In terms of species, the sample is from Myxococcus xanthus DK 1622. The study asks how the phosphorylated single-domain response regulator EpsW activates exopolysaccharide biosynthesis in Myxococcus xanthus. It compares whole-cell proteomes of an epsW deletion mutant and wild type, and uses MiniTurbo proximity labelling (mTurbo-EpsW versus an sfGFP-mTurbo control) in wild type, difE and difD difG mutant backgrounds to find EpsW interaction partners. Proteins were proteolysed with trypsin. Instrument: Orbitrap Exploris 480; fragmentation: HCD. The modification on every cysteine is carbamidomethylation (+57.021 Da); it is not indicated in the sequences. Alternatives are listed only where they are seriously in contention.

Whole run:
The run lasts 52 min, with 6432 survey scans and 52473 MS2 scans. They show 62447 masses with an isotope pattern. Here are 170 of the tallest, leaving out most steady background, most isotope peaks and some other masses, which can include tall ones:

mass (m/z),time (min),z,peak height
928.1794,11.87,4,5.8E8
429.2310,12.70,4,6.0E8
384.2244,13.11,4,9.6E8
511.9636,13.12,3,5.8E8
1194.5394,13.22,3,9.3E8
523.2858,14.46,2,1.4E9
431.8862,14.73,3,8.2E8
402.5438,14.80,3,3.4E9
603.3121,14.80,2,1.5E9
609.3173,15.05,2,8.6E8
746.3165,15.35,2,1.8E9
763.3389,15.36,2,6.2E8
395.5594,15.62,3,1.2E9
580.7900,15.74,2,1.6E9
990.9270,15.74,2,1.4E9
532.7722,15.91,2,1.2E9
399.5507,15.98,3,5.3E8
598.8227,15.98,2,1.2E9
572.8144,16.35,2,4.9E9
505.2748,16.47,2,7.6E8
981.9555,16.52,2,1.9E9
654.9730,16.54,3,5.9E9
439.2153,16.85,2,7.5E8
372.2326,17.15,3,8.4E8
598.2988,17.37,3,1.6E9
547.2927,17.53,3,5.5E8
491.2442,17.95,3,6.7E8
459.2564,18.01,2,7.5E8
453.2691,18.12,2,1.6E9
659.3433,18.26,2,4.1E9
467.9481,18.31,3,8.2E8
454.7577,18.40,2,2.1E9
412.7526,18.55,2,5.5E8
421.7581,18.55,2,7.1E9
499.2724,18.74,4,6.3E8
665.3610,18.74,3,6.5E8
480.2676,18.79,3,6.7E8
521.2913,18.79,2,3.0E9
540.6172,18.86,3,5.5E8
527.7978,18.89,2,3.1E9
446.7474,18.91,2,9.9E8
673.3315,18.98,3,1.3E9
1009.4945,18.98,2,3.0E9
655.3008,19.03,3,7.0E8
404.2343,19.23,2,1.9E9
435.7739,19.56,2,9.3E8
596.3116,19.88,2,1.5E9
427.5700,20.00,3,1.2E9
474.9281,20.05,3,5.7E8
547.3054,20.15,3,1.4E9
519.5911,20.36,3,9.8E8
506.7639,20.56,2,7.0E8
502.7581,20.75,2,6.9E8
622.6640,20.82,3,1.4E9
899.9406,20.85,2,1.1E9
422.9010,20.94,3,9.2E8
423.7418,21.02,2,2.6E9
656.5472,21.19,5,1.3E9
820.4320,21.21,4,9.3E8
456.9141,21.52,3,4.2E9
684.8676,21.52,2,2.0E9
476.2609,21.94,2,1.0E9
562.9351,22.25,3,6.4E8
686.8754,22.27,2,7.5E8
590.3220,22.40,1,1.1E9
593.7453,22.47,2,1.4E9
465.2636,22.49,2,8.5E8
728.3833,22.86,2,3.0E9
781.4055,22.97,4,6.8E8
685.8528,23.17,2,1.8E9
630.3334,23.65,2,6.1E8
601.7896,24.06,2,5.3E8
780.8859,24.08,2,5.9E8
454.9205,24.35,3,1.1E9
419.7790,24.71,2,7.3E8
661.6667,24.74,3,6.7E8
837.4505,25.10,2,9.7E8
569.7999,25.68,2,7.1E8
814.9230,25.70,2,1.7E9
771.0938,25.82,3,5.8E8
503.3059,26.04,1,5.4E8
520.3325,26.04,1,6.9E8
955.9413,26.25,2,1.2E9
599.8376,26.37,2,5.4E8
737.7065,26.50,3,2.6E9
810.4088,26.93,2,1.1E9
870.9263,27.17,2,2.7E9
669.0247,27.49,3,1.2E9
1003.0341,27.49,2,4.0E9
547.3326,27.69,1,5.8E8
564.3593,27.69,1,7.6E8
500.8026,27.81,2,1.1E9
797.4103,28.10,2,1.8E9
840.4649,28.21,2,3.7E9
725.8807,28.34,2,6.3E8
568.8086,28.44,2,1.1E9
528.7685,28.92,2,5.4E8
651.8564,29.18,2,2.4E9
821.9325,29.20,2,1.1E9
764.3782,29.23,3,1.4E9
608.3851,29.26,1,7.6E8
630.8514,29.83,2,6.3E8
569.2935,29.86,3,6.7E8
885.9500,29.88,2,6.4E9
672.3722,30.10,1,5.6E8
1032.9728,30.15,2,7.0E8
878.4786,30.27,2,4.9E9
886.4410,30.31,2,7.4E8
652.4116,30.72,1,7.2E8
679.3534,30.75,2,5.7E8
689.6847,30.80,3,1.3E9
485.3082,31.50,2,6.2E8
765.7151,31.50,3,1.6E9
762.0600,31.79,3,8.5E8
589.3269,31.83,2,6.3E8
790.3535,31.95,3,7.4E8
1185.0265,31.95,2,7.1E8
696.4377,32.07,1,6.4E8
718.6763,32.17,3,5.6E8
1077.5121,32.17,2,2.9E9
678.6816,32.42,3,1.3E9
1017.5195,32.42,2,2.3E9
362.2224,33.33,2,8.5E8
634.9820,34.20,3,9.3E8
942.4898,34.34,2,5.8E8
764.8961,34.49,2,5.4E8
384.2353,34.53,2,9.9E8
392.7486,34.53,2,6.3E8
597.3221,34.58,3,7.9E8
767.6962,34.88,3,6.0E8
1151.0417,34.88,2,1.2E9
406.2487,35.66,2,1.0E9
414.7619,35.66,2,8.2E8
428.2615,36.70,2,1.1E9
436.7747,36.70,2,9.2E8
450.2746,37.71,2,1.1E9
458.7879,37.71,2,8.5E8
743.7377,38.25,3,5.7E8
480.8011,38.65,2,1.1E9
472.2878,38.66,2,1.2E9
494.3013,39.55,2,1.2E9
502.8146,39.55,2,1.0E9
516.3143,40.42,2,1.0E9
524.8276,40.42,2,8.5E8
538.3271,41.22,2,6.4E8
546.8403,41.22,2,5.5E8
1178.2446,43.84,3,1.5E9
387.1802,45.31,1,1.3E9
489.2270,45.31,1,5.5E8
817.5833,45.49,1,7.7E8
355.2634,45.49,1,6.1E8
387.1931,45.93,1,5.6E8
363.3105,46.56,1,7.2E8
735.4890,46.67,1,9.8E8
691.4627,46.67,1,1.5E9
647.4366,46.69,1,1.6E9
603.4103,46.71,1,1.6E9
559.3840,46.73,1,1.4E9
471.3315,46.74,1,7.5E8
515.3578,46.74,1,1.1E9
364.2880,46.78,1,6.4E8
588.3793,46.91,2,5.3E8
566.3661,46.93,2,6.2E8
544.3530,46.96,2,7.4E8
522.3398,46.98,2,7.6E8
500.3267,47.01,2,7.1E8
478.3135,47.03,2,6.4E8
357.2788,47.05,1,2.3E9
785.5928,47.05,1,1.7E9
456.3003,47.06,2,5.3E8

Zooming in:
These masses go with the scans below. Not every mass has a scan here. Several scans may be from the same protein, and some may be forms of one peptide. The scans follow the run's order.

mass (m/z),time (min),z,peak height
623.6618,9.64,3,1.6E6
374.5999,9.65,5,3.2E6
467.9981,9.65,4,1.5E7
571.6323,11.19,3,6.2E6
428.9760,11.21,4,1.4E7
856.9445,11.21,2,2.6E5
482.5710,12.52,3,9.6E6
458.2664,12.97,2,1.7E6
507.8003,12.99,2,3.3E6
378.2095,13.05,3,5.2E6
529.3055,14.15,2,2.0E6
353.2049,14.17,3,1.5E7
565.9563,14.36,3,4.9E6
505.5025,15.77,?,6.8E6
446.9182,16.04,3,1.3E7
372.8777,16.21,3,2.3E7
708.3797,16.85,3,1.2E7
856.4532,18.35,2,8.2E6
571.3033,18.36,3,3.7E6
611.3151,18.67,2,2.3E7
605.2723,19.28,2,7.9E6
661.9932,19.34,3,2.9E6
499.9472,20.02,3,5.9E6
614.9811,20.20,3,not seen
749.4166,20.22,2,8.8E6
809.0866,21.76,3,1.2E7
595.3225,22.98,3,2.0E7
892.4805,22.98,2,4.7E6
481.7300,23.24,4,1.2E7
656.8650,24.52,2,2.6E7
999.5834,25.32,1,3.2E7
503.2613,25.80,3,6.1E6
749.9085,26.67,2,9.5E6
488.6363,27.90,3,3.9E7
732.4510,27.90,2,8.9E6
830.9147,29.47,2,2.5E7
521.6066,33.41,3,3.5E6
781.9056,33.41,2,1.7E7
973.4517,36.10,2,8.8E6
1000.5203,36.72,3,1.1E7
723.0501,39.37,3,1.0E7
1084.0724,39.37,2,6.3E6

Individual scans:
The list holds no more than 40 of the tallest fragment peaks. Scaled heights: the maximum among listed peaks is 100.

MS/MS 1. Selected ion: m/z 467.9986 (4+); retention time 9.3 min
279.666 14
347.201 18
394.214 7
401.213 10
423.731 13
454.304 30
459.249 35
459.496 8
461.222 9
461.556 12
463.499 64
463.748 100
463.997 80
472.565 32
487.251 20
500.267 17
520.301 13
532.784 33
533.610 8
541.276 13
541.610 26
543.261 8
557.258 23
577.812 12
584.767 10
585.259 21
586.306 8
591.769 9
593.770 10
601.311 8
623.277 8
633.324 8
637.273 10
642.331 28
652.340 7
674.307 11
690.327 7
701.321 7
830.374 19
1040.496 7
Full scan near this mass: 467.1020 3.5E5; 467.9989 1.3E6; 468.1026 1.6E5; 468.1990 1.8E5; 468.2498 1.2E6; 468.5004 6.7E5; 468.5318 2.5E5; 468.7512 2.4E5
Labelled peaks: 394.214 (b8-18(2+)), 401.213 (y11(3+)), 423.731 (y8(2+)), 459.249 (y9(2+)), 463.499 (prec-18(4+)), 463.748 (prec-17(4+)), 463.997 (prec-17(4+) 13C), 500.267 (y14(3+)), 532.784 (y10(2+)), 601.311 (y11(2+))
Call: QGGKPVTHFAGGVSNTRR (prob. 0.90)
Source protein: PEGA domain-containing protein (MXAN_5743, Q1D0E3)

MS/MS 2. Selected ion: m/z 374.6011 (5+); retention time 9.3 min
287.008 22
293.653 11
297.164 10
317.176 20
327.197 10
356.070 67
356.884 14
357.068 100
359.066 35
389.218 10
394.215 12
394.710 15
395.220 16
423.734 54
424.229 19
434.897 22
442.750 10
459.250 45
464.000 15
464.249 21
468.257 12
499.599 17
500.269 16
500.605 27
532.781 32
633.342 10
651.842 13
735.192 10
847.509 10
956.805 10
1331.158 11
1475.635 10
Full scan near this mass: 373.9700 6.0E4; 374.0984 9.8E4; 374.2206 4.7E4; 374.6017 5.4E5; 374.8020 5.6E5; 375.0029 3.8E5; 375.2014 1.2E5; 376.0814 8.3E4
Same neutral mass as scan 1, in a different charge state and at about the same time. Recurring here: that scan's y8(2+), y9(2+), y10(2+) and y14(3+).
Labelled peaks: 317.176 (y5(2+)), 394.215 (b8-18(2+)), 394.710 (b8-17(2+)), 395.220 (y7(2+)), 423.734 (y8(2+)), 434.897 (y12(3+)), 459.250 (y9(2+)), 468.257 (b5), 500.269 (y14(3+)), 500.605 (y14(3+) 13C), 532.781 (y10(2+)), 633.342 (y5), 651.842 (y12(2+))
Call: QGGKPVTHFAGGVSNTRR (prob. 0.90)
Source protein: PEGA domain-containing protein (MXAN_5743, Q1D0E3)

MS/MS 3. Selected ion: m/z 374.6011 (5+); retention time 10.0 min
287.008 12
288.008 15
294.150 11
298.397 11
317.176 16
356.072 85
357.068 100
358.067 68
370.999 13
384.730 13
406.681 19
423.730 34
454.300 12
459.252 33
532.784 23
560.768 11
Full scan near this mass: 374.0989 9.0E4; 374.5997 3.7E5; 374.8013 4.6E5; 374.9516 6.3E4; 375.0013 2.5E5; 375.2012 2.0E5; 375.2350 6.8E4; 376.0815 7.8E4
The same precursor as scan 2. Shared peaks include that scan's y5(2+), y8(2+), y9(2+) and y10(2+).
Labelled peaks: 317.176 (y5(2+)), 370.999 (prec-18(5+)), 423.730 (y8(2+)), 459.252 (y9(2+)), 532.784 (y10(2+))
Call: QGGKPVTHFAGGVSNTRR (prob. 0.60)
Source protein: PEGA domain-containing protein (MXAN_5743, Q1D0E3), if the peptide is right

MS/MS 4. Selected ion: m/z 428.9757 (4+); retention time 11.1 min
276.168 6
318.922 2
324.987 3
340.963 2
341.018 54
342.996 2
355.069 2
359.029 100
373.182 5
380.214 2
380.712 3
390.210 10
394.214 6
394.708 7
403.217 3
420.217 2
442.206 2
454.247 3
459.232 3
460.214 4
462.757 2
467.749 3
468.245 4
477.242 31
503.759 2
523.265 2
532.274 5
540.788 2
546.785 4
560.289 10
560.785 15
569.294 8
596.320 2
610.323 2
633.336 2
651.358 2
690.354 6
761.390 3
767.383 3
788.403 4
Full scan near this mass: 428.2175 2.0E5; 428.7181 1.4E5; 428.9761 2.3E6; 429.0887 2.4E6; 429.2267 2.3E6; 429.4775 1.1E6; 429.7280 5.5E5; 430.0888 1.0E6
Labelled peaks: 276.168 (y2), 373.182 (y3-17), 390.210 (y3), 394.214 (b8-18(2+)), 394.708 (b8-17(2+)), 403.217 (b8(2+)), 459.232 (y4-18), 460.214 (y4-17), 467.749 (b9-18(2+)), 468.245 (b9-17(2+)), 477.242 (y4), 503.759 (b10-17(2+)), 523.265 (y10(2+)), 532.274 (b11-17(2+)), 540.788 (b11(2+)), 560.289 (b12-18(2+)), 560.785 (b12-17(2+)), 569.294 (b12(2+)), 610.323 (b13-17(2+)), 633.336 (y6), 651.358 (b7-17), 690.354 (y7), 761.390 (y8), 788.403 (b8-17)
Call: QGGKPVTHFAGGVSNTR (prob. 0.99)
Source protein: PEGA domain-containing protein (MXAN_5743, Q1D0E3)

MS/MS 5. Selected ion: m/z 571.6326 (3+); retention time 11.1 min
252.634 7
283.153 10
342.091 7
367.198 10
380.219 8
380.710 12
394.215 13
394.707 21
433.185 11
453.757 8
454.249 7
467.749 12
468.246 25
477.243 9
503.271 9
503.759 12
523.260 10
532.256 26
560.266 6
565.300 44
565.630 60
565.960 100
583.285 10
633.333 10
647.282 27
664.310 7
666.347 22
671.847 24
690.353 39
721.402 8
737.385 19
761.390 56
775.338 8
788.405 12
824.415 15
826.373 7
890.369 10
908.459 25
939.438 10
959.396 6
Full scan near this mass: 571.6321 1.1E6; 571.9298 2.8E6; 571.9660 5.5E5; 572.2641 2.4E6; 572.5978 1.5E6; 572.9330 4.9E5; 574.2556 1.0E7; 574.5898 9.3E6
Same neutral mass as scan 4, in a different charge state and at about the same time. Recurring here: that scan's y4, y6, y7, y8 and y10(2+).
Labelled peaks: 394.215 (b8-18(2+)), 394.707 (b8-17(2+)), 467.749 (b9-18(2+)), 468.246 (b9-17(2+)), 477.243 (y4), 503.271 (b10-18(2+)), 503.759 (b10-17(2+)), 523.260 (y10(2+)), 565.630 (prec-18(3+)), 565.960 (prec-17(3+)), 633.333 (y6), 671.847 (y13(2+)), 690.353 (y7), 761.390 (y8), 788.405 (b8-17), 908.459 (y9)
Call: QGGKPVTHFAGGVSNTR (prob. 0.90)
Source protein: PEGA domain-containing protein (MXAN_5743, Q1D0E3)
Another precursor seems to contribute: RM[Oxidation]EVDQDSATPTYGK (3+), giving 367.198 (y3), 433.185 (b3), 532.256 (b4), 565.300 (y5), 647.282 (b5), 666.347 (y6), 737.385 (y7), 775.338 (b6), 824.415 (y8), 890.369 (b7), 939.438 (y9)

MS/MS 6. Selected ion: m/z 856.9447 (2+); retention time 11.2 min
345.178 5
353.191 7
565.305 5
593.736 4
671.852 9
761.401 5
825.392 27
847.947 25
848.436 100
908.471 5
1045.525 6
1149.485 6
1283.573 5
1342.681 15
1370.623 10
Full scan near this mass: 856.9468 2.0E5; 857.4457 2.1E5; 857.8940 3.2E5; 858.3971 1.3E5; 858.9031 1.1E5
The same neutral mass as scan 5, in a different charge state and at about the same time. Shared peaks include that scan's y8, y9 and y13(2+).
Labelled peaks: 353.191 (b4-18), 671.852 (y13(2+)), 761.401 (y8), 847.947 (prec-18(2+)), 848.436 (prec-17(2+)), 908.471 (y9), 1045.525 (y10), 1342.681 (y13)
Call: QGGKPVTHFAGGVSNTR (prob. 0.90)
Source protein: PEGA domain-containing protein (MXAN_5743, Q1D0E3)

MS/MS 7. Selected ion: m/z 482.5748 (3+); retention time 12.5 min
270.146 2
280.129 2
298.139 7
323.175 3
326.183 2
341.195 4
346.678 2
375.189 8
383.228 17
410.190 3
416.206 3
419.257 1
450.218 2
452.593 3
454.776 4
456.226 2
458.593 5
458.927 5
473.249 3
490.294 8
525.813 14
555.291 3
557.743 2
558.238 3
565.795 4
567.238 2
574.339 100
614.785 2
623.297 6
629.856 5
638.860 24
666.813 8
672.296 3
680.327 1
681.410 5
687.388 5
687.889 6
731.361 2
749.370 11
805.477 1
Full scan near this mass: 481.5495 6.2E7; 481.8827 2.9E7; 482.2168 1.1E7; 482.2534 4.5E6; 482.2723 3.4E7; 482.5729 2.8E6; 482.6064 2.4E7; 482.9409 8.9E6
Labelled peaks: 298.139 (b3-18), 323.175 (y5(2+)), 416.206 (y7(2+)), 614.785 (y11-17(2+)), 623.297 (y11(2+)), 666.813 (y12(2+))
Call: LSDALDADGQRER (prob. 0.60)
Source protein: PEGA domain-containing protein (MXAN_5743, Q1D0E3), if the peptide is right

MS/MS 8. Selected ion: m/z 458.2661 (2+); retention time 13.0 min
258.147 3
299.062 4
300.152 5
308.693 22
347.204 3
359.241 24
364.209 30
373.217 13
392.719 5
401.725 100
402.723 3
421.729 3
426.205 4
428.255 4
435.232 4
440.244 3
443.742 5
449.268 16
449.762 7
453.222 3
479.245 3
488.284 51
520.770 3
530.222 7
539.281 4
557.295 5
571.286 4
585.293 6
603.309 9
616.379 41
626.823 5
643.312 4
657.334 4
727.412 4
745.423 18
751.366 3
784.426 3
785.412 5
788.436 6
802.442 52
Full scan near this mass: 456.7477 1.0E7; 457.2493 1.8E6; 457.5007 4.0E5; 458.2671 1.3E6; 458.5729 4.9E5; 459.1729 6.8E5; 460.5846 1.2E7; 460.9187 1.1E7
Labelled peaks: 258.147 (int. EK), 300.152 (b3), 308.693 (y5(2+)), 359.241 (y3), 364.209 (y6-18(2+)), 373.217 (y6(2+)), 392.719 (y7-18(2+)), 401.725 (y7(2+)), 428.255 (b4), 449.268 (prec-18(2+)), 449.762 (prec-17(2+)), 488.284 (y4), 539.281 (b5-18), 557.295 (b5), 616.379 (y5), 727.412 (y6-18), 745.423 (y6), 784.426 (y7-18), 785.412 (y7-17), 802.442 (y7)
Call: LGEKELAR (prob. 0.99)
Source protein: DNA-directed RNA polymerase subunit beta' (rpoC, Q1D7U2)

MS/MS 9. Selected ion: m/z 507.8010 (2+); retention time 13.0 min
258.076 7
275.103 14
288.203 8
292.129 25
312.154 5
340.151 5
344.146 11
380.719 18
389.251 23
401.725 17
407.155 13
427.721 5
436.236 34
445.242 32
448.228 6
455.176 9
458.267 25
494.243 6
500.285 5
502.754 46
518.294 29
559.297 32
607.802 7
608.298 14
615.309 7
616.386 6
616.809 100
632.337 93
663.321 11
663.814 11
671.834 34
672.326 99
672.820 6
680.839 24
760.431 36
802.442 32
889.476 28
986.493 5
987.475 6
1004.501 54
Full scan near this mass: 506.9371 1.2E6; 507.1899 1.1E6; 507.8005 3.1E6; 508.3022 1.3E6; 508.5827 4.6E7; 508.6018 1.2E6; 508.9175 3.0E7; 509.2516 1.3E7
Compared with scan 8, the neutral mass is about 99.07 Da heavier. The two peak together, so the shorter may have broken off the longer in the ion source. Recurring here: that scan's y5, y7 and y7(2+).
Labelled peaks: 401.725 (y7(2+)), 458.267 (y8(2+)), 616.386 (y5), 802.442 (y7)
Call: VLGEKELAR (prob. 0.90)
Source protein: DNA-directed RNA polymerase subunit beta' (rpoC, Q1D7U2)
Another precursor seems to contribute: YQDIDEKNETLR (3+), giving 288.203 (y2), 292.129 (b2), 389.251 (y3), 407.155 (b3), 518.294 (y4), 632.337 (y5), 760.431 (y6), 889.476 (y7), 1004.501 (y8)

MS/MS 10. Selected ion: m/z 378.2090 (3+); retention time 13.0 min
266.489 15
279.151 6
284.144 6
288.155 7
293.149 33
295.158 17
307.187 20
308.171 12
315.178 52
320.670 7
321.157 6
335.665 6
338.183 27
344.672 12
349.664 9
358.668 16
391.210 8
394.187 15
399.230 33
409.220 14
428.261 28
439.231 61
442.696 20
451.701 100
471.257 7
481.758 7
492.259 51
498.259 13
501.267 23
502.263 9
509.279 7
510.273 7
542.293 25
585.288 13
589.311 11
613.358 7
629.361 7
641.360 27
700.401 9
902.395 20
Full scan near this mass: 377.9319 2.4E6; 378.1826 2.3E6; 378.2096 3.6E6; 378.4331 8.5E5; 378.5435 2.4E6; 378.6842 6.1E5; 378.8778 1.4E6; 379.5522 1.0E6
Labelled peaks: 315.178 (y3-64), 344.672 (y6-17(2+)), 428.261 (y4-64), 481.758 (y8(2+)), 492.259 (y4), 542.293 (b5), 641.360 (b6)
Call: GLKENVIM[Oxidation]GR (prob. 0.90)
Source protein: DNA-directed RNA polymerase subunit beta' (rpoC, Q1D7U2)
Another precursor seems to contribute: FRGHSMADPATYR (4+), giving 338.183 (y2), 439.231 (y3), 498.259 (b4), 585.288 (b5), 902.395 (b8)

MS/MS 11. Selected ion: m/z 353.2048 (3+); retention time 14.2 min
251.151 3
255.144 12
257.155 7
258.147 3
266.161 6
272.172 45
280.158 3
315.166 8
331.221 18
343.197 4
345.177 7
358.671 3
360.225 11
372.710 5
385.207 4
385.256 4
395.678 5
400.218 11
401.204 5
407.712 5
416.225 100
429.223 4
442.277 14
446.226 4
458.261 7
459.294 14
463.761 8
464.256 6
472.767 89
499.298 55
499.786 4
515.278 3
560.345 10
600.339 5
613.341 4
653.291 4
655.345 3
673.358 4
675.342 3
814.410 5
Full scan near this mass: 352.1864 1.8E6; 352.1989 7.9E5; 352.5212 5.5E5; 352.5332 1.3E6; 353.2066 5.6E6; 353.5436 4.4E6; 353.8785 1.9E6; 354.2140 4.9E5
Labelled peaks: 255.144 (y2-17), 272.172 (y2), 280.158 (b5(2+)), 345.177 (b3), 385.207 (b8-17(2+)), 385.256 (y3), 442.277 (y4), 458.261 (b4), 499.298 (y5), 655.345 (b7-18), 673.358 (b7)
Call: TKDITGGLPR (prob. 0.99)
Source protein: DNA-directed RNA polymerase subunit beta' (rpoC, Q1D7U2)

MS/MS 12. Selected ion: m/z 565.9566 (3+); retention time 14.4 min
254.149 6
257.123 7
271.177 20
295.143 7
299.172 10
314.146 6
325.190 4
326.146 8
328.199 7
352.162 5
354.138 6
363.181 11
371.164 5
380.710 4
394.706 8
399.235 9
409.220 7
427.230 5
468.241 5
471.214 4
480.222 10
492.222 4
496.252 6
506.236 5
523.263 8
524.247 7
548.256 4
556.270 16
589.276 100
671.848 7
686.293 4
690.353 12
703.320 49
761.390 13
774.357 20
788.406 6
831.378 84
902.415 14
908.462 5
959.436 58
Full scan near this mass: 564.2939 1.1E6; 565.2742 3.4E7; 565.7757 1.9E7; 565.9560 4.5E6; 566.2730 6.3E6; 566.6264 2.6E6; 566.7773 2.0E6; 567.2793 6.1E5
Compared with scan 4, this peptide measures about 17.03 Da lighter. Recurring here: scan 4's y7, y8 and y10(2+). Shifted by that mass, divided by the ion's charge: that scan's b8(2+) to 394.706.
Labelled peaks: 394.706 (b8(2+)), 468.241 (b9(2+)), 523.263 (y10(2+)), 671.848 (y13(2+)), 690.353 (y7), 761.390 (y8), 788.406 (b8), 908.462 (y9)
Call: [Gln->pyro-Glu]-QGGKPVTHFAGGVSNTR (prob. 0.90)
Source protein: PEGA domain-containing protein (MXAN_5743, Q1D0E3)
Another precursor seems to contribute: GLGAGANPEMGR (2+), giving 299.172 (b4), 363.181 (y3), 427.230 (b6), 492.222 (y4), 589.276 (y5), 703.320 (y6), 774.357 (y7), 831.378 (y8), 902.415 (y9), 959.436 (y10)

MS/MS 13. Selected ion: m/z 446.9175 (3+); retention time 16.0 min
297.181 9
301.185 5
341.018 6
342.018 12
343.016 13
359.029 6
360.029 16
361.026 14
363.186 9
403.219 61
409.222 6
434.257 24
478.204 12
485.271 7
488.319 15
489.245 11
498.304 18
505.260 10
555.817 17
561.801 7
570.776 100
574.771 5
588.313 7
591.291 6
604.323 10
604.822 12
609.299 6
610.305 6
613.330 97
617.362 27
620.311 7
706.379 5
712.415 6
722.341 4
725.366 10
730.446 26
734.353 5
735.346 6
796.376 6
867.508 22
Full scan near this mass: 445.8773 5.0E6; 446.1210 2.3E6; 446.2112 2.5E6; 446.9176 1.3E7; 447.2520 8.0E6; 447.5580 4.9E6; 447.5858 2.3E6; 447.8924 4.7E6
Labelled peaks: 409.222 (y10(3+)), 434.257 (y7(2+)), 488.319 (y4), 498.304 (y8(2+)), 555.817 (y9(2+)), 591.291 (b5-18), 604.323 (y10-18(2+)), 604.822 (y10-17(2+)), 609.299 (b5), 613.330 (y10(2+)), 617.362 (y5), 730.446 (y6), 867.508 (y7)
Call: IN[Deamidated]DKHIETIVR (prob. 0.99)
Source protein: DNA-directed RNA polymerase subunit beta' (rpoC, Q1D7U2)

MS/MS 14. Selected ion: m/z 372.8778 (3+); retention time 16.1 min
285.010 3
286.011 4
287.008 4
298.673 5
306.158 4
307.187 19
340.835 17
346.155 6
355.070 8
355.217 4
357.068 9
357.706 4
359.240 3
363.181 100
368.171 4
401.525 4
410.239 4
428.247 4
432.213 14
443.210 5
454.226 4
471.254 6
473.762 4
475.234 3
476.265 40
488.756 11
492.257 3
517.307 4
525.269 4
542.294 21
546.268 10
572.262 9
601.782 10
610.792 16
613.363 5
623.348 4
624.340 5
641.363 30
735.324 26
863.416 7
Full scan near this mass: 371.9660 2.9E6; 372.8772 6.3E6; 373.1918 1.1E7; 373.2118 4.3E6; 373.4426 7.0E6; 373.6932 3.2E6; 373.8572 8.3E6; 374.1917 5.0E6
Compared with scan 10, the neutral mass is about 15.99 Da lighter. Shared peaks include that scan's b5 and b6. Shifted by that mass, divided by the ion's charge: that scan's y4 to 476.265, y8(2+) to 473.762.
Labelled peaks: 346.155 (y3-17), 363.181 (y3), 410.239 (b4-18), 428.247 (b4), 471.254 (int. KENV), 473.762 (y8(2+)), 476.265 (y4), 525.269 (b5-17), 542.294 (b5), 613.363 (a6), 623.348 (b6-18), 624.340 (b6-17), 641.363 (b6)
Call: GLKENVIMGR (prob. 0.98)
Source protein: DNA-directed RNA polymerase subunit beta' (rpoC, Q1D7U2)

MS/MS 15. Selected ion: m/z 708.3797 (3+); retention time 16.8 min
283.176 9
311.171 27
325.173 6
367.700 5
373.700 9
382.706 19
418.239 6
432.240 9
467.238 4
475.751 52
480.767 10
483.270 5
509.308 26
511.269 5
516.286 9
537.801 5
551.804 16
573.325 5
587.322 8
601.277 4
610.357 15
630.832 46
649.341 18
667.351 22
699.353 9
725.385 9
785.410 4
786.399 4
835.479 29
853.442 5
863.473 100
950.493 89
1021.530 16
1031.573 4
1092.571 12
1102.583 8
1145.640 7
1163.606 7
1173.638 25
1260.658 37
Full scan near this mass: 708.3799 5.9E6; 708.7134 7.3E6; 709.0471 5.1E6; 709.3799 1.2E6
Labelled peaks: 311.171 (int. PAAA), 325.173 (b7-18(2+)), 373.700 (b8-18(2+)), 382.706 (b8(2+)), 432.240 (b9(2+)), 467.238 (y9-17(2+)), 475.751 (y9(2+)), 480.767 (b10(2+)), 483.270 (b5), 509.308 (y5), 511.269 (y10(2+)), 516.286 (b11(2+)), 551.804 (b12(2+)), 587.322 (b13(2+)), 610.357 (y6), 630.832 (y13(2+)), 649.341 (b7-18), 667.351 (b7), 725.385 (y7), 835.479 (a9), 853.442 (y8), 863.473 (b9), 950.493 (y9), 1021.530 (y10), 1031.573 (b11), 1092.571 (y11), 1145.640 (a13), 1163.606 (y12), 1173.638 (b13), 1260.658 (y13)
Call: ASRPAPSPVPAAAPQDTPPAPK (prob. 0.99)
Source protein: PEGA domain-containing protein (MXAN_5743, Q1D0E3)

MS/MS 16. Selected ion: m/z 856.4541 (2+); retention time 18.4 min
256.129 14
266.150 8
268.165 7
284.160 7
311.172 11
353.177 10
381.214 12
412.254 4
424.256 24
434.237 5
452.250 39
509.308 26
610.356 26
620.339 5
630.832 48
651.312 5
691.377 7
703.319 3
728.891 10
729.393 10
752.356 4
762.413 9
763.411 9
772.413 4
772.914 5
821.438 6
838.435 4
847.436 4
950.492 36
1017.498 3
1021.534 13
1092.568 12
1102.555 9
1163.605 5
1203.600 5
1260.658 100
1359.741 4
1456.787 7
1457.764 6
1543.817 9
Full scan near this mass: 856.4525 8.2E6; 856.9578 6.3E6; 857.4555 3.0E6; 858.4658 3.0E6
Compared with scan 15, this peptide measures about 411.22 Da lighter. The peaks in common include scan 15's y5, y6, y9, y10, y11, y12, y13 and y13(2+). Moved by the same mass: scan 15's b7 to 256.129 (b3 here), b9 to 452.250 (b5 here), b11 to 620.339 (b7 here), b13 to 762.413 (b9 here).
Labelled peaks: 256.129 (b3), 266.150 (int. PPA), 268.165 (int. VPA), 284.160 (int. SPV), 311.172 (int. PAAA), 381.214 (int. PSPV), 412.254 (y4), 424.256 (a5), 434.237 (b5-18), 452.250 (b5), 509.308 (y5), 610.356 (y6), 620.339 (b7), 630.832 (y13(2+)), 691.377 (b8), 728.891 (y15(2+)), 729.393 (y15(2+) 13C), 762.413 (b9), 763.411 (y16-18(2+)), 772.413 (y16(2+)), 772.914 (y16(2+) 13C), 950.492 (y9), 1021.534 (y10), 1092.568 (y11), 1102.555 (b12), 1163.605 (y12), 1203.600 (b13), 1260.658 (y13), 1456.787 (y15), 1543.817 (y16)
Call: APSPVPAAAPQDTPPAPK (prob. 0.99)
Source protein: PEGA domain-containing protein (MXAN_5743, Q1D0E3)

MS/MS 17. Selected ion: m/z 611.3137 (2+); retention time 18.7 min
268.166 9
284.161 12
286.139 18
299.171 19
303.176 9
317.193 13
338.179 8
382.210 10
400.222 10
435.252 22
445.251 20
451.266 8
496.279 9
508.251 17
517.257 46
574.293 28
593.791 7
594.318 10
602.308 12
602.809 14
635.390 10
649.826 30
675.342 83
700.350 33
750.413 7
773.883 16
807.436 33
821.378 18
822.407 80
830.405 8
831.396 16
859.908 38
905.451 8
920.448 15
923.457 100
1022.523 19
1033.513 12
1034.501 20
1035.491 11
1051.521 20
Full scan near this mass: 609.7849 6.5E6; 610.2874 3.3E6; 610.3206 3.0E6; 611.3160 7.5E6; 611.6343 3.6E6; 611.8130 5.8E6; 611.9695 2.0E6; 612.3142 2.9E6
Labelled peaks: 299.171 (b3), 317.193 (y3), 338.179 (y6(2+)), 382.210 (b4-18), 400.222 (b4), 445.251 (y4), 517.257 (y9-18(2+)), 574.293 (y5), 602.308 (prec-18(2+)), 602.809 (prec-17(2+)), 675.342 (y6), 822.407 (y7), 923.457 (y8), 1033.513 (y9-18), 1034.501 (y9-17), 1051.521 (y9)
Call: GLQTFTEQAAR (prob. 0.99)
Source protein: PEGA domain-containing protein (MXAN_5743, Q1D0E3)

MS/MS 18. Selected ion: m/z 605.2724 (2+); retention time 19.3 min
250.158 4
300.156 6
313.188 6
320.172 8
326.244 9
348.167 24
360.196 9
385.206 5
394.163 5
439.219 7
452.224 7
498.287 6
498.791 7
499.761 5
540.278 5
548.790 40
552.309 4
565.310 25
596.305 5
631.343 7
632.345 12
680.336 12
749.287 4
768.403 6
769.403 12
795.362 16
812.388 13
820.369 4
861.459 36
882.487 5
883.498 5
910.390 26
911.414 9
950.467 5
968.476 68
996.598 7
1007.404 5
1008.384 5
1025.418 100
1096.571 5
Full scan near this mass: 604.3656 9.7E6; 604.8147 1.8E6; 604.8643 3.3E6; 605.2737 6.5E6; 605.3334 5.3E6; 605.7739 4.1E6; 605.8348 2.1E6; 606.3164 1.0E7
Labelled peaks: 300.156 (b3), 452.224 (y3), 565.310 (y4), 680.336 (y5), 795.362 (y6), 910.390 (y7), 1007.404 (y8-18), 1008.384 (y8-17), 1025.418 (y8)
Call: ALDDDDLRNY (prob. 0.99)
Source protein: PEGA domain-containing protein (MXAN_5743, Q1D0E3)

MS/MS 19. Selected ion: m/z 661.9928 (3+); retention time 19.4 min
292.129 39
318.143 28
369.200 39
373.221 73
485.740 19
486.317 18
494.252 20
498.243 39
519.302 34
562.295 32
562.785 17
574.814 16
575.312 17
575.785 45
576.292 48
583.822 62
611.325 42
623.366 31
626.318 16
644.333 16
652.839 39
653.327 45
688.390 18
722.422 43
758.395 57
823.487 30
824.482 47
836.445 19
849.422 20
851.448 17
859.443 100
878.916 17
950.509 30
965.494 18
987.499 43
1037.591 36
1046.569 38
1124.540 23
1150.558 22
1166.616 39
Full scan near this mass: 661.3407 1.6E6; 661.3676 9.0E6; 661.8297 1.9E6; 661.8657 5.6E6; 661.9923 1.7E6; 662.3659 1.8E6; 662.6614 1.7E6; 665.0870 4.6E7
Labelled peaks: 722.422 (y6), 878.916 (y17(2+))
Call: VKAGEAMMDGSANPHDILK (prob. 0.60)
Source protein: DNA-directed RNA polymerase subunit beta' (rpoC, Q1D7U2), if the peptide is right

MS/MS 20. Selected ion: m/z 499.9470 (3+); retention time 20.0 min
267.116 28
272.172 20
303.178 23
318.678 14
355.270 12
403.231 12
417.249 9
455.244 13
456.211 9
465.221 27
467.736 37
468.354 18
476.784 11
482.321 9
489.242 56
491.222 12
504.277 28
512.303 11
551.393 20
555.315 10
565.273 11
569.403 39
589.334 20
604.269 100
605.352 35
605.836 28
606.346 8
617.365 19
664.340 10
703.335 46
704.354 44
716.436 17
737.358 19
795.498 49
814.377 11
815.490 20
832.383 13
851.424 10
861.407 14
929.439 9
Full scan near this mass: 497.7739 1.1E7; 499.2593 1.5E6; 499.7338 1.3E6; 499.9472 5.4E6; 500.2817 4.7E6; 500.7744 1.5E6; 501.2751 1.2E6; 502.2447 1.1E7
Labelled peaks: 303.178 (y2), 355.270 (b3), 456.211 (y8-18(2+)), 465.221 (y8(2+)), 468.354 (b4), 489.242 (y4), 551.393 (b5-18), 569.403 (b5), 604.269 (y5), 703.335 (y6), 795.498 (b7), 814.377 (y7-18), 832.383 (y7), 929.439 (y8)
Call: KLIITPEVN[Deamidated]GEQR (prob. 0.99)
Source protein: DNA-directed RNA polymerase subunit beta' (rpoC, Q1D7U2)

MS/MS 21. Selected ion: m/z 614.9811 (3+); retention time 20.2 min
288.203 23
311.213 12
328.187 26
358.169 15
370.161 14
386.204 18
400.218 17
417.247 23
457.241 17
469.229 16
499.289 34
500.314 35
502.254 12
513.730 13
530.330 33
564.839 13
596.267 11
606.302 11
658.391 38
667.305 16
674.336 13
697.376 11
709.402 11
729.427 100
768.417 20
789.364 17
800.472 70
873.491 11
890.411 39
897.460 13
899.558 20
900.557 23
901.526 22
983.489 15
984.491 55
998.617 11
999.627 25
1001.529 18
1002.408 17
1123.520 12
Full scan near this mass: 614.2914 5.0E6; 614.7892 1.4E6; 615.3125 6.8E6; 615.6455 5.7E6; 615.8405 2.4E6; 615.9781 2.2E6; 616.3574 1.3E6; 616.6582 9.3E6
Labelled peaks: 288.203 (y2), 358.169 (b4), 386.204 (int. ASQV), 400.218 (y3-17), 417.247 (y3), 457.241 (b5), 530.330 (y4), 658.391 (y5), 729.427 (y6)
Call: AASQVANGENTAAQLEIR (prob. 0.99)
Source protein: PEGA domain-containing protein (MXAN_5743, Q1D0E3)

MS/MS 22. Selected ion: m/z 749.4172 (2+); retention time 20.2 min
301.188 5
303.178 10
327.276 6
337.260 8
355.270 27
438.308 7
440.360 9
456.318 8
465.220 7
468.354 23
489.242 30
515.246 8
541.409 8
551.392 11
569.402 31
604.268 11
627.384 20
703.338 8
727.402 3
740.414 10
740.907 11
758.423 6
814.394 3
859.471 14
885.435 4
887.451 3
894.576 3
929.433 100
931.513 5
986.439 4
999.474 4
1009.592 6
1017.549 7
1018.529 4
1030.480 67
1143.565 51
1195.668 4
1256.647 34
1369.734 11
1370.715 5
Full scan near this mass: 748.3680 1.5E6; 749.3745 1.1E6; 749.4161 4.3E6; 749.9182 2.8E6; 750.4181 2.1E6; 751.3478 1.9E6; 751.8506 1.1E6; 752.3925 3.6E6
The same neutral mass as scan 20, at another charge and at about the same time. The peaks in common include scan 20's b4, b5, y2, y4, y5, y6, y8 and y8(2+).
Labelled peaks: 303.178 (y2), 327.276 (a3), 337.260 (b3-18), 355.270 (b3), 440.360 (a4), 465.220 (y8(2+)), 468.354 (b4), 489.242 (y4), 541.409 (a5), 551.392 (b5-18), 569.402 (b5), 604.268 (y5), 703.338 (y6), 740.414 (prec-18(2+)), 740.907 (prec-17(2+)), 929.433 (y8), 1009.592 (b9), 1030.480 (y9), 1143.565 (y10), 1195.668 (b11), 1256.647 (y11), 1369.734 (y12)
Call: KLIITPEVN[Deamidated]GEQR (prob. 0.99)
Source protein: DNA-directed RNA polymerase subunit beta' (rpoC, Q1D7U2)

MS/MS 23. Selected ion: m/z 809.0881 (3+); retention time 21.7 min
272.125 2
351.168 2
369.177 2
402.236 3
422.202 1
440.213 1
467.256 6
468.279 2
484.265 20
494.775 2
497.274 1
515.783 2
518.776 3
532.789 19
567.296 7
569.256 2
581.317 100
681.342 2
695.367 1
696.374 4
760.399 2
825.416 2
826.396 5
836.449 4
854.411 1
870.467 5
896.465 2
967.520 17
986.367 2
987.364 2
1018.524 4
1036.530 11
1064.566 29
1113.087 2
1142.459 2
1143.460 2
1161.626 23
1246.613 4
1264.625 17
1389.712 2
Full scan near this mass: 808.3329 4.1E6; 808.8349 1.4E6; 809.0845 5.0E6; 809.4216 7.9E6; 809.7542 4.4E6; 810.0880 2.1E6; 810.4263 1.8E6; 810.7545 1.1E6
Labelled peaks: 272.125 (int. AAE), 351.168 (b4-18), 369.177 (b4), 402.236 (y4), 422.202 (b5-18), 440.213 (b5), 468.279 (int. KEPL), 484.265 (y10(2+)), 497.274 (int. PAAEK), 532.789 (y11(2+)), 567.296 (b11(2+)), 569.256 (b6), 581.317 (y12(2+)), 681.342 (b13(2+)), 695.367 (y14(2+)), 826.396 (b8), 870.467 (y9), 967.520 (y10), 1018.524 (b10-18), 1036.530 (b10), 1064.566 (y11), 1113.087 (y22(2+)), 1161.626 (y12), 1246.613 (b12-18), 1264.625 (b12), 1389.712 (y14)
Call: EAPAAEKEPLPMPPPPAQTAPASK (prob. 0.99)
Source protein: PEGA domain-containing protein (MXAN_5743, Q1D0E3)

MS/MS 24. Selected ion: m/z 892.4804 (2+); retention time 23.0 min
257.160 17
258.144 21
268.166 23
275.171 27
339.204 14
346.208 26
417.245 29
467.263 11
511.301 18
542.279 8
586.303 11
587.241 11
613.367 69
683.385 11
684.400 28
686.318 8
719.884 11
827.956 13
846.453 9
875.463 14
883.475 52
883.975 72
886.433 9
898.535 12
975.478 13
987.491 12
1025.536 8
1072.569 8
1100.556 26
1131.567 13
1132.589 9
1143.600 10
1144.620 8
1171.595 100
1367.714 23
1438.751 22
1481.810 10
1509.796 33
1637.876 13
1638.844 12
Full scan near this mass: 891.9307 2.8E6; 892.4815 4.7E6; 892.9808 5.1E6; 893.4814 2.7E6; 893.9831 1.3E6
Labelled peaks: 257.160 (y2-18), 258.144 (y2-17), 268.166 (int. APV), 275.171 (y2), 339.204 (int. APVA), 346.208 (y3), 417.245 (y4), 467.263 (int. PVAAQ), 586.303 (b11(2+)), 587.241 (b5), 613.367 (y6), 683.385 (y14-18(2+)), 684.400 (y7), 686.318 (b6), 719.884 (b14(2+)), 827.956 (y16(2+)), 883.475 (prec-18(2+)), 883.975 (prec-17(2+)), 886.433 (b8), 898.535 (y9), 1072.569 (a10), 1100.556 (b10), 1143.600 (a11), 1171.595 (b11), 1367.714 (b13), 1438.751 (b14), 1509.796 (b15)
Call: ERDGEVSLTLAPVAAQK (prob. 0.99)
Source protein: PEGA domain-containing protein (MXAN_5743, Q1D0E3)

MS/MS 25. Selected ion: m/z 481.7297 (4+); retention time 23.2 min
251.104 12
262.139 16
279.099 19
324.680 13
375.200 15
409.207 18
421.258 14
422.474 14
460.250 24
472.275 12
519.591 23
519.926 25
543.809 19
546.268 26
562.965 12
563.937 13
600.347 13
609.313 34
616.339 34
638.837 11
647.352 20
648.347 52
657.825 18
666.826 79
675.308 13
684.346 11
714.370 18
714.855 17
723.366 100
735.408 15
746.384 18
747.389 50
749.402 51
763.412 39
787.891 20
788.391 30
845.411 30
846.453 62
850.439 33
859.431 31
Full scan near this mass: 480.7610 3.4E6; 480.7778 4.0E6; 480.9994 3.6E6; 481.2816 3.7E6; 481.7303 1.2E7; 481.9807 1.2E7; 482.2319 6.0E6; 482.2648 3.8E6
Labelled peaks: 251.104 (int. YD-28), 262.139 (y2), 279.099 (int. YD), 409.207 (y3), 546.268 (y4), 563.937 (y14(3+)), 609.313 (y10(2+)), 657.825 (y11-18(2+)), 666.826 (y11(2+)), 675.308 (y5), 714.370 (y12-18(2+)), 714.855 (y12-17(2+)), 723.366 (y12(2+)), 787.891 (y13(2+)), 788.391 (y6), 845.411 (y14(2+)), 859.431 (y7)
Call: AYDELDTEKALEHFDK (prob. 0.99)
Source protein: PEGA domain-containing protein (MXAN_5743, Q1D0E3)
Another precursor seems to contribute: LSFGVGVER (2+), giving 460.250 (y4), 616.339 (y6), 763.412 (y7), 850.439 (y8)

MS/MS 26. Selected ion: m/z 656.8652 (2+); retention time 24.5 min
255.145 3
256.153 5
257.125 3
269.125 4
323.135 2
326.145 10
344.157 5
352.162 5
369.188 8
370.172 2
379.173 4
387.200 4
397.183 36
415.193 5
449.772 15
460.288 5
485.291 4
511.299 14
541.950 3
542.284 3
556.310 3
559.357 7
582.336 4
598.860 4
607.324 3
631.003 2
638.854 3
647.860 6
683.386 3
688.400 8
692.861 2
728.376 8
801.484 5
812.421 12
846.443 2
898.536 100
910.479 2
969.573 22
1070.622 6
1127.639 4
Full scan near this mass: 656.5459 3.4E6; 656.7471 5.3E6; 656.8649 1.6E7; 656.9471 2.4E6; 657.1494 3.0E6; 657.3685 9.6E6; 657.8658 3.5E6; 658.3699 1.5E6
Labelled peaks: 326.145 (b5-18), 344.157 (b5), 387.200 (a6), 397.183 (b6-18), 415.193 (b6), 449.772 (y8(2+)), 460.288 (y4), 485.291 (y9(2+)), 559.357 (y5), 607.324 (b8-18), 647.860 (prec-18(2+)), 688.400 (y6), 801.484 (y7), 898.536 (y8), 969.573 (y9), 1070.622 (y10), 1127.639 (y11)
Call: GGAGTAPLEVTALR (prob. 0.99)
Source protein: PEGA domain-containing protein (MXAN_5743, Q1D0E3)
Another precursor seems to contribute: RGQGPETTIVHHAAPAPVAASVGVEYTAPAAPR (5+), giving 511.299 (y5), 582.336 (y6), 683.386 (y7), 846.443 (y8)

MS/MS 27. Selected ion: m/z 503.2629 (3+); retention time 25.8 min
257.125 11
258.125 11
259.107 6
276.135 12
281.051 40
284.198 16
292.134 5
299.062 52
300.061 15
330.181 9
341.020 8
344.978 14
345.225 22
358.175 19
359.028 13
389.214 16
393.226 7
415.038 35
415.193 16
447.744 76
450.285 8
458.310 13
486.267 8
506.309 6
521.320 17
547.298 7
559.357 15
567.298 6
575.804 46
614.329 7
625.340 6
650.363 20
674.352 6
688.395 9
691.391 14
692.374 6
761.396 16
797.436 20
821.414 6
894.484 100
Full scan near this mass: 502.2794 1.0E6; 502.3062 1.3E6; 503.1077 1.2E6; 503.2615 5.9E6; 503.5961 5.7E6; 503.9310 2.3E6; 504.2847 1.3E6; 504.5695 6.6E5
Labelled peaks: no ion series assigned
Call: no reliable match

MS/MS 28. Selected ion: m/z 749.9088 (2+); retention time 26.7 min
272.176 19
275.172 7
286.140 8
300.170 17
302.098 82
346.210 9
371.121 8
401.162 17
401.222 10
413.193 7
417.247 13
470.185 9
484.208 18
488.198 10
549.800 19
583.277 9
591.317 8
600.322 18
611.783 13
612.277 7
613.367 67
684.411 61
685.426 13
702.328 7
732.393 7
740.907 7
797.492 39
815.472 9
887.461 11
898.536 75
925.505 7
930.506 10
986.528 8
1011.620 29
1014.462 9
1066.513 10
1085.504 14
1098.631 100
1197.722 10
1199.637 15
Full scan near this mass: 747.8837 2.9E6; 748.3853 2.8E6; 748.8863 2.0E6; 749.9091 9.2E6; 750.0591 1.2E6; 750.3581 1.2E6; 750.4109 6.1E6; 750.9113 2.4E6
Against scan 24, this peptide measures about 285.14 Da lighter. Shared peaks include that scan's y2, y3, y4, y6, y7 and y9. Moved by the same mass: that scan's b5 to 302.098 (b3 here).
Labelled peaks: 275.172 (y2), 286.140 (int. GEV), 302.098 (b3), 346.210 (y3), 401.162 (b4), 417.247 (y4), 470.185 (b5-18), 488.198 (b5), 583.277 (b6-18), 613.367 (y6), 684.411 (y7), 702.328 (b7), 740.907 (prec-18(2+)), 797.492 (y8), 898.536 (y9), 1011.620 (y10), 1197.722 (y12)
Call: DGEVSLTLAPVAAQK (prob. 0.99)
Source protein: PEGA domain-containing protein (MXAN_5743, Q1D0E3)

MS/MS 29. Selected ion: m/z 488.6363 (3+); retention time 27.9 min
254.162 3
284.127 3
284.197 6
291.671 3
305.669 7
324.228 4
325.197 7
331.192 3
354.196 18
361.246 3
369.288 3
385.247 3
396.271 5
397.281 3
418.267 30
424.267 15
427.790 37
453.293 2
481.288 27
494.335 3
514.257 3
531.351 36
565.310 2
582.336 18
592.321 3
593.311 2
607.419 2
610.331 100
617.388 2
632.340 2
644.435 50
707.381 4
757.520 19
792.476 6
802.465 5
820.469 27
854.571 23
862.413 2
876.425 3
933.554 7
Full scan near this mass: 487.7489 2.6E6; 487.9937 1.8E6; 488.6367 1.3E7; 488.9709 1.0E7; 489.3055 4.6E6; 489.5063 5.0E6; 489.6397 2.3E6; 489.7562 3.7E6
Labelled peaks: 254.162 (b2), 284.197 (int. LLG), 305.669 (b6(2+)), 324.228 (int. PLL), 325.197 (b3), 354.196 (b7(2+)), 361.246 (y3), 385.247 (int. LGIT), 396.271 (a4), 397.281 (int. LLLG), 418.267 (y4), 424.267 (b4), 427.790 (y8(2+)), 453.293 (a5), 481.288 (b5), 494.335 (int. PLLLG), 531.351 (y5), 582.336 (a6), 592.321 (b6-18), 593.311 (b6-17), 607.419 (int. PLLLGI), 610.331 (b6), 644.435 (y6), 707.381 (b7), 757.520 (y7), 792.476 (a8), 802.465 (b8-18), 820.469 (b8), 854.571 (y8), 933.554 (b9)
Call: RPAVGEPLLLGITK (prob. 0.99)
Source protein: DNA-directed RNA polymerase subunit beta' (rpoC, Q1D7U2)

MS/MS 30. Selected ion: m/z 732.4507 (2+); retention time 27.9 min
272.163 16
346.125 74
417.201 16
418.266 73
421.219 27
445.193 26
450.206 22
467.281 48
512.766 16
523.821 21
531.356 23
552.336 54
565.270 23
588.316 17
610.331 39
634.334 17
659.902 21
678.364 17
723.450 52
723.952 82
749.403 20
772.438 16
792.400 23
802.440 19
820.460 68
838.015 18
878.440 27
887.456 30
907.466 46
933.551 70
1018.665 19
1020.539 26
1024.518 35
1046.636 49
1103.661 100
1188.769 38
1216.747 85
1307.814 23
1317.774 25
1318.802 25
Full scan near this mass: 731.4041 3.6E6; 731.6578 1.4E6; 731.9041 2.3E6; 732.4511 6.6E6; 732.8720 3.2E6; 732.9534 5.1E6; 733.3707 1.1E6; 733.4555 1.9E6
The same neutral mass as scan 29, at another charge and at about the same time. Recurring here: scan 29's b6, b8, b9, y4 and y5.
Labelled peaks: 272.163 (int. GIT), 418.266 (y4), 467.281 (b9(2+)), 523.821 (b10(2+)), 531.356 (y5), 552.336 (b11(2+)), 610.331 (b6), 723.450 (prec-18(2+)), 723.952 (prec-18(2+) 13C), 820.460 (b8), 933.551 (b9), 1046.636 (b10), 1103.661 (b11), 1216.747 (b12), 1307.814 (y13), 1317.774 (b13)
Call: RPAVGEPLLLGITK (prob. 0.99)
Source protein: DNA-directed RNA polymerase subunit beta' (rpoC, Q1D7U2)

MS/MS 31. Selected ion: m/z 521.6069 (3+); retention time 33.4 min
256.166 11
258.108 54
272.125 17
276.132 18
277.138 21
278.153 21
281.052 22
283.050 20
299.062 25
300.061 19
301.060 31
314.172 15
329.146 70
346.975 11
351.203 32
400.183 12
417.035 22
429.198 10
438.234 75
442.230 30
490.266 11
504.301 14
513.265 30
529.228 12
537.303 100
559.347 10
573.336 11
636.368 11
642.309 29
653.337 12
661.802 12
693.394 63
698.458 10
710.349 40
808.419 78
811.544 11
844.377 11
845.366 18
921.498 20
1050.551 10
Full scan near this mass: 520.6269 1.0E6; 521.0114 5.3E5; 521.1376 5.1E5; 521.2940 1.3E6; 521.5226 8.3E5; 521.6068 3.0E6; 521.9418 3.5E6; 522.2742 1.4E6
Labelled peaks: 256.166 (int. AAI), 258.108 (b3), 272.125 (int. DGV), 314.172 (int. IAE), 329.146 (b4), 351.203 (y3), 429.198 (int. AEID), 438.234 (y4), 442.230 (b5), 513.265 (b6), 537.303 (y5), 636.368 (y6), 642.309 (b7), 693.394 (y7), 808.419 (y8), 921.498 (y9), 1050.551 (y10)
Call: DAAAIAEIDGVVSFGK (prob. 0.99)
Source protein: DNA-directed RNA polymerase subunit beta' (rpoC, Q1D7U2)

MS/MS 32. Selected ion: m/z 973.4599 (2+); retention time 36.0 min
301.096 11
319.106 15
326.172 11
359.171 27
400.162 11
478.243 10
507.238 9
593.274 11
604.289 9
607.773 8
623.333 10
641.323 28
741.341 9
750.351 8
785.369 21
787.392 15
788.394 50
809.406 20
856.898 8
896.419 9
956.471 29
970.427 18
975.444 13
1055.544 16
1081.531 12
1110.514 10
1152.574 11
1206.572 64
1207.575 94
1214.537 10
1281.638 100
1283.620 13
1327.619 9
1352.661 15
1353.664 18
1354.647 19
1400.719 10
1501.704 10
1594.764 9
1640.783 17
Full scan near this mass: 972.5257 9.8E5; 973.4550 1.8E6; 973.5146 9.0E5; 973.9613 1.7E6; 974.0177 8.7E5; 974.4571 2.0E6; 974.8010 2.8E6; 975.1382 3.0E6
Labelled peaks: 593.274 (b5), 623.333 (y5), 1206.572 (y10), 1207.575 (y10 13C), 1353.664 (y11)
Call: FSPNFFPPEEMTFVEK (prob. 0.60)
Source protein: PEGA domain-containing protein (MXAN_5743, Q1D0E3), if the peptide is right

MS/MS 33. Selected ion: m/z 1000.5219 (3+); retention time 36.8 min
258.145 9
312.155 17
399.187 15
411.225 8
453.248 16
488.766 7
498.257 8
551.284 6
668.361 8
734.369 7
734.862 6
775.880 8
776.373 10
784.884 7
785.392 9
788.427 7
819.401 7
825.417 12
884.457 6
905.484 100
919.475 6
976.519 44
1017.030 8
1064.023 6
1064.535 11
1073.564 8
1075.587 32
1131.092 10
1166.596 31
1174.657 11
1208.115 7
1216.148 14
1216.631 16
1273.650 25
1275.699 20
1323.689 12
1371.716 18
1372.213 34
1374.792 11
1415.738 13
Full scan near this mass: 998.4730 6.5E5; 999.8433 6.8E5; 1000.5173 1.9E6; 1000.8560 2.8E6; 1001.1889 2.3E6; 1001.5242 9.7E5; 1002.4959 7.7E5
Labelled peaks: 258.145 (b3), 312.155 (int. PVD), 399.187 (int. SPVD), 411.225 (int. PVDV), 453.248 (y8(2+)), 488.766 (y9(2+)), 551.284 (b6-18), 668.361 (b7), 734.369 (y6-17), 905.484 (y8), 976.519 (y9), 1017.030 (y19(2+)), 1073.564 (y20(2+)), 1075.587 (y10), 1131.092 (y21(2+)), 1166.596 (y22(2+)), 1174.657 (y11), 1216.148 (y23(2+)), 1273.650 (y24(2+)), 1275.699 (y12), 1371.716 (y26(2+)), 1372.213 (y26(2+) 13C), 1374.792 (y13)
Call: GISPVDVADLTAADHYVTVVAPGYALTQR (prob. 0.90)
Source protein: PEGA domain-containing protein (MXAN_5743, Q1D0E3)

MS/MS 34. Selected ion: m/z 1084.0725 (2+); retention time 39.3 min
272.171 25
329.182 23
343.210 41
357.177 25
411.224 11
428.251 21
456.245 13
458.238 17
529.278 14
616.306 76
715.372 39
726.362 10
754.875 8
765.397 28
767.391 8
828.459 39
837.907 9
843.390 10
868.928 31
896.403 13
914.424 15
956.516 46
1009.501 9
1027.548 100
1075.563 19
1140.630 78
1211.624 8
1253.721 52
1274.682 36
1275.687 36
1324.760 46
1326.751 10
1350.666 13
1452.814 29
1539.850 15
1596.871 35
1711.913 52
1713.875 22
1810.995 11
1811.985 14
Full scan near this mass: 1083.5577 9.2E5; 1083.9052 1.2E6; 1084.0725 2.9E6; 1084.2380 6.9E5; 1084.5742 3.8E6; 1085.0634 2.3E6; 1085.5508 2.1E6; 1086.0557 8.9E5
Labelled peaks: 272.171 (y2), 329.182 (a4), 343.210 (y3), 357.177 (b4), 428.251 (a5), 456.245 (b5), 458.238 (y4), 529.278 (y5), 616.306 (y6), 715.372 (y7), 828.459 (y8), 843.390 (b9), 896.403 (b10-18), 914.424 (b10), 956.516 (y9), 1009.501 (b11-18), 1027.548 (y10), 1075.563 (prec-17(2+)), 1140.630 (y11), 1211.624 (b13), 1253.721 (y12), 1324.760 (y13), 1452.814 (y14), 1539.850 (y15), 1596.871 (y16), 1711.913 (y17)
Call: GEGLVDGSQALLAQLVSADAPR (prob. 0.99)
Source protein: PEGA domain-containing protein (MXAN_5743, Q1D0E3)

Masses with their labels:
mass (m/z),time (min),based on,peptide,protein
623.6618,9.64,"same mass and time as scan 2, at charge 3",QGGKPVTHFAGGVSNTRR,PEGA domain-containing protein (Q1D0E3)
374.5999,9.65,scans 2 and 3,QGGKPVTHFAGGVSNTRR,PEGA domain-containing protein (Q1D0E3)
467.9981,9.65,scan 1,QGGKPVTHFAGGVSNTRR,PEGA domain-containing protein (Q1D0E3)
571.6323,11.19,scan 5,QGGKPVTHFAGGVSNTR,PEGA domain-containing protein (Q1D0E3)
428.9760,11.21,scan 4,QGGKPVTHFAGGVSNTR,PEGA domain-containing protein (Q1D0E3)
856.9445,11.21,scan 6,QGGKPVTHFAGGVSNTR,PEGA domain-containing protein (Q1D0E3)
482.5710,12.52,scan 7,LSDALDADGQRER (uncertain),"PEGA domain-containing protein (Q1D0E3), if the peptide is right"
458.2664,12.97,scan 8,LGEKELAR,rpoC
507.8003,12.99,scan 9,VLGEKELAR,rpoC
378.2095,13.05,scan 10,GLKENVIM[Oxidation]GR,rpoC
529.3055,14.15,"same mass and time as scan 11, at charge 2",TKDITGGLPR,rpoC
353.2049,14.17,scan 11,TKDITGGLPR,rpoC
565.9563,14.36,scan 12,[Gln->pyro-Glu]-QGGKPVTHFAGGVSNTR,PEGA domain-containing protein (Q1D0E3)
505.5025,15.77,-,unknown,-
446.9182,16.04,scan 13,IN[Deamidated]DKHIETIVR,rpoC
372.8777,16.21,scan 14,GLKENVIMGR,rpoC
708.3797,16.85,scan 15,ASRPAPSPVPAAAPQDTPPAPK,PEGA domain-containing protein (Q1D0E3)
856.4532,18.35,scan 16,APSPVPAAAPQDTPPAPK,PEGA domain-containing protein (Q1D0E3)
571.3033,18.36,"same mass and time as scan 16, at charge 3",APSPVPAAAPQDTPPAPK,PEGA domain-containing protein (Q1D0E3)
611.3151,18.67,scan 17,GLQTFTEQAAR,PEGA domain-containing protein (Q1D0E3)
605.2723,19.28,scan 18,ALDDDDLRNY,PEGA domain-containing protein (Q1D0E3)
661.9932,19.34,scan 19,VKAGEAMMDGSANPHDILK (uncertain),"rpoC, if the peptide is right"
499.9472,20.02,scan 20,KLIITPEVN[Deamidated]GEQR,rpoC
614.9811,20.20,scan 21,AASQVANGENTAAQLEIR,PEGA domain-containing protein (Q1D0E3)
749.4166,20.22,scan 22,KLIITPEVN[Deamidated]GEQR,rpoC
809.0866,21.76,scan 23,EAPAAEKEPLPMPPPPAQTAPASK,PEGA domain-containing protein (Q1D0E3)
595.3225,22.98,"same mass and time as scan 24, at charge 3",ERDGEVSLTLAPVAAQK,PEGA domain-containing protein (Q1D0E3)
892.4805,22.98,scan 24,ERDGEVSLTLAPVAAQK,PEGA domain-containing protein (Q1D0E3)
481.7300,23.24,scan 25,AYDELDTEKALEHFDK,PEGA domain-containing protein (Q1D0E3)
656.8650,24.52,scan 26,GGAGTAPLEVTALR,PEGA domain-containing protein (Q1D0E3)
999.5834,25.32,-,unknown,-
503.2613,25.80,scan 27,unknown,-
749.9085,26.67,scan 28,DGEVSLTLAPVAAQK,PEGA domain-containing protein (Q1D0E3)
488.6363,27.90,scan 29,RPAVGEPLLLGITK,rpoC
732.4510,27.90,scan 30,RPAVGEPLLLGITK,rpoC
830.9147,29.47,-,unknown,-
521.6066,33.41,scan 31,DAAAIAEIDGVVSFGK,rpoC
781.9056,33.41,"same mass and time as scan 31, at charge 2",DAAAIAEIDGVVSFGK,rpoC
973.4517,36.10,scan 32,FSPNFFPPEEMTFVEK (uncertain),"PEGA domain-containing protein (Q1D0E3), if the peptide is right"
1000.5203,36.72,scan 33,GISPVDVADLTAADHYVTVVAPGYALTQR,PEGA domain-containing protein (Q1D0E3)
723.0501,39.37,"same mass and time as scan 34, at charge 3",GEGLVDGSQALLAQLVSADAPR,PEGA domain-containing protein (Q1D0E3)
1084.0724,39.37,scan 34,GEGLVDGSQALLAQLVSADAPR,PEGA domain-containing protein (Q1D0E3)

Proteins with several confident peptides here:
- Scans 1, 2, 4, 5, 6, 12, 15, 16, 17, 18, 21, 23, 24, 25, 26, 28, 33 and 34: 14 peptides of PEGA domain-containing protein (MXAN_5743, Q1D0E3). These scans cover residues 121-136, 161-178, 236-264, 266-293, 323-336, 355-394, 482-527 and 599-608 of its 608 residues. Scans 3, 7 and 32 may belong here too.
- Scans 8, 9, 10, 11, 13, 14, 20, 22, 29, 30 and 31: 8 peptides of DNA-directed RNA polymerase subunit beta' (rpoC, Q1D7U2). These scans cover residues 1117-1126, 1138-1153, 1160-1172, 1214-1222, 1239-1249, 1289-1302 and 1337-1346 of its 1403 residues. Scan 19 may belong here too.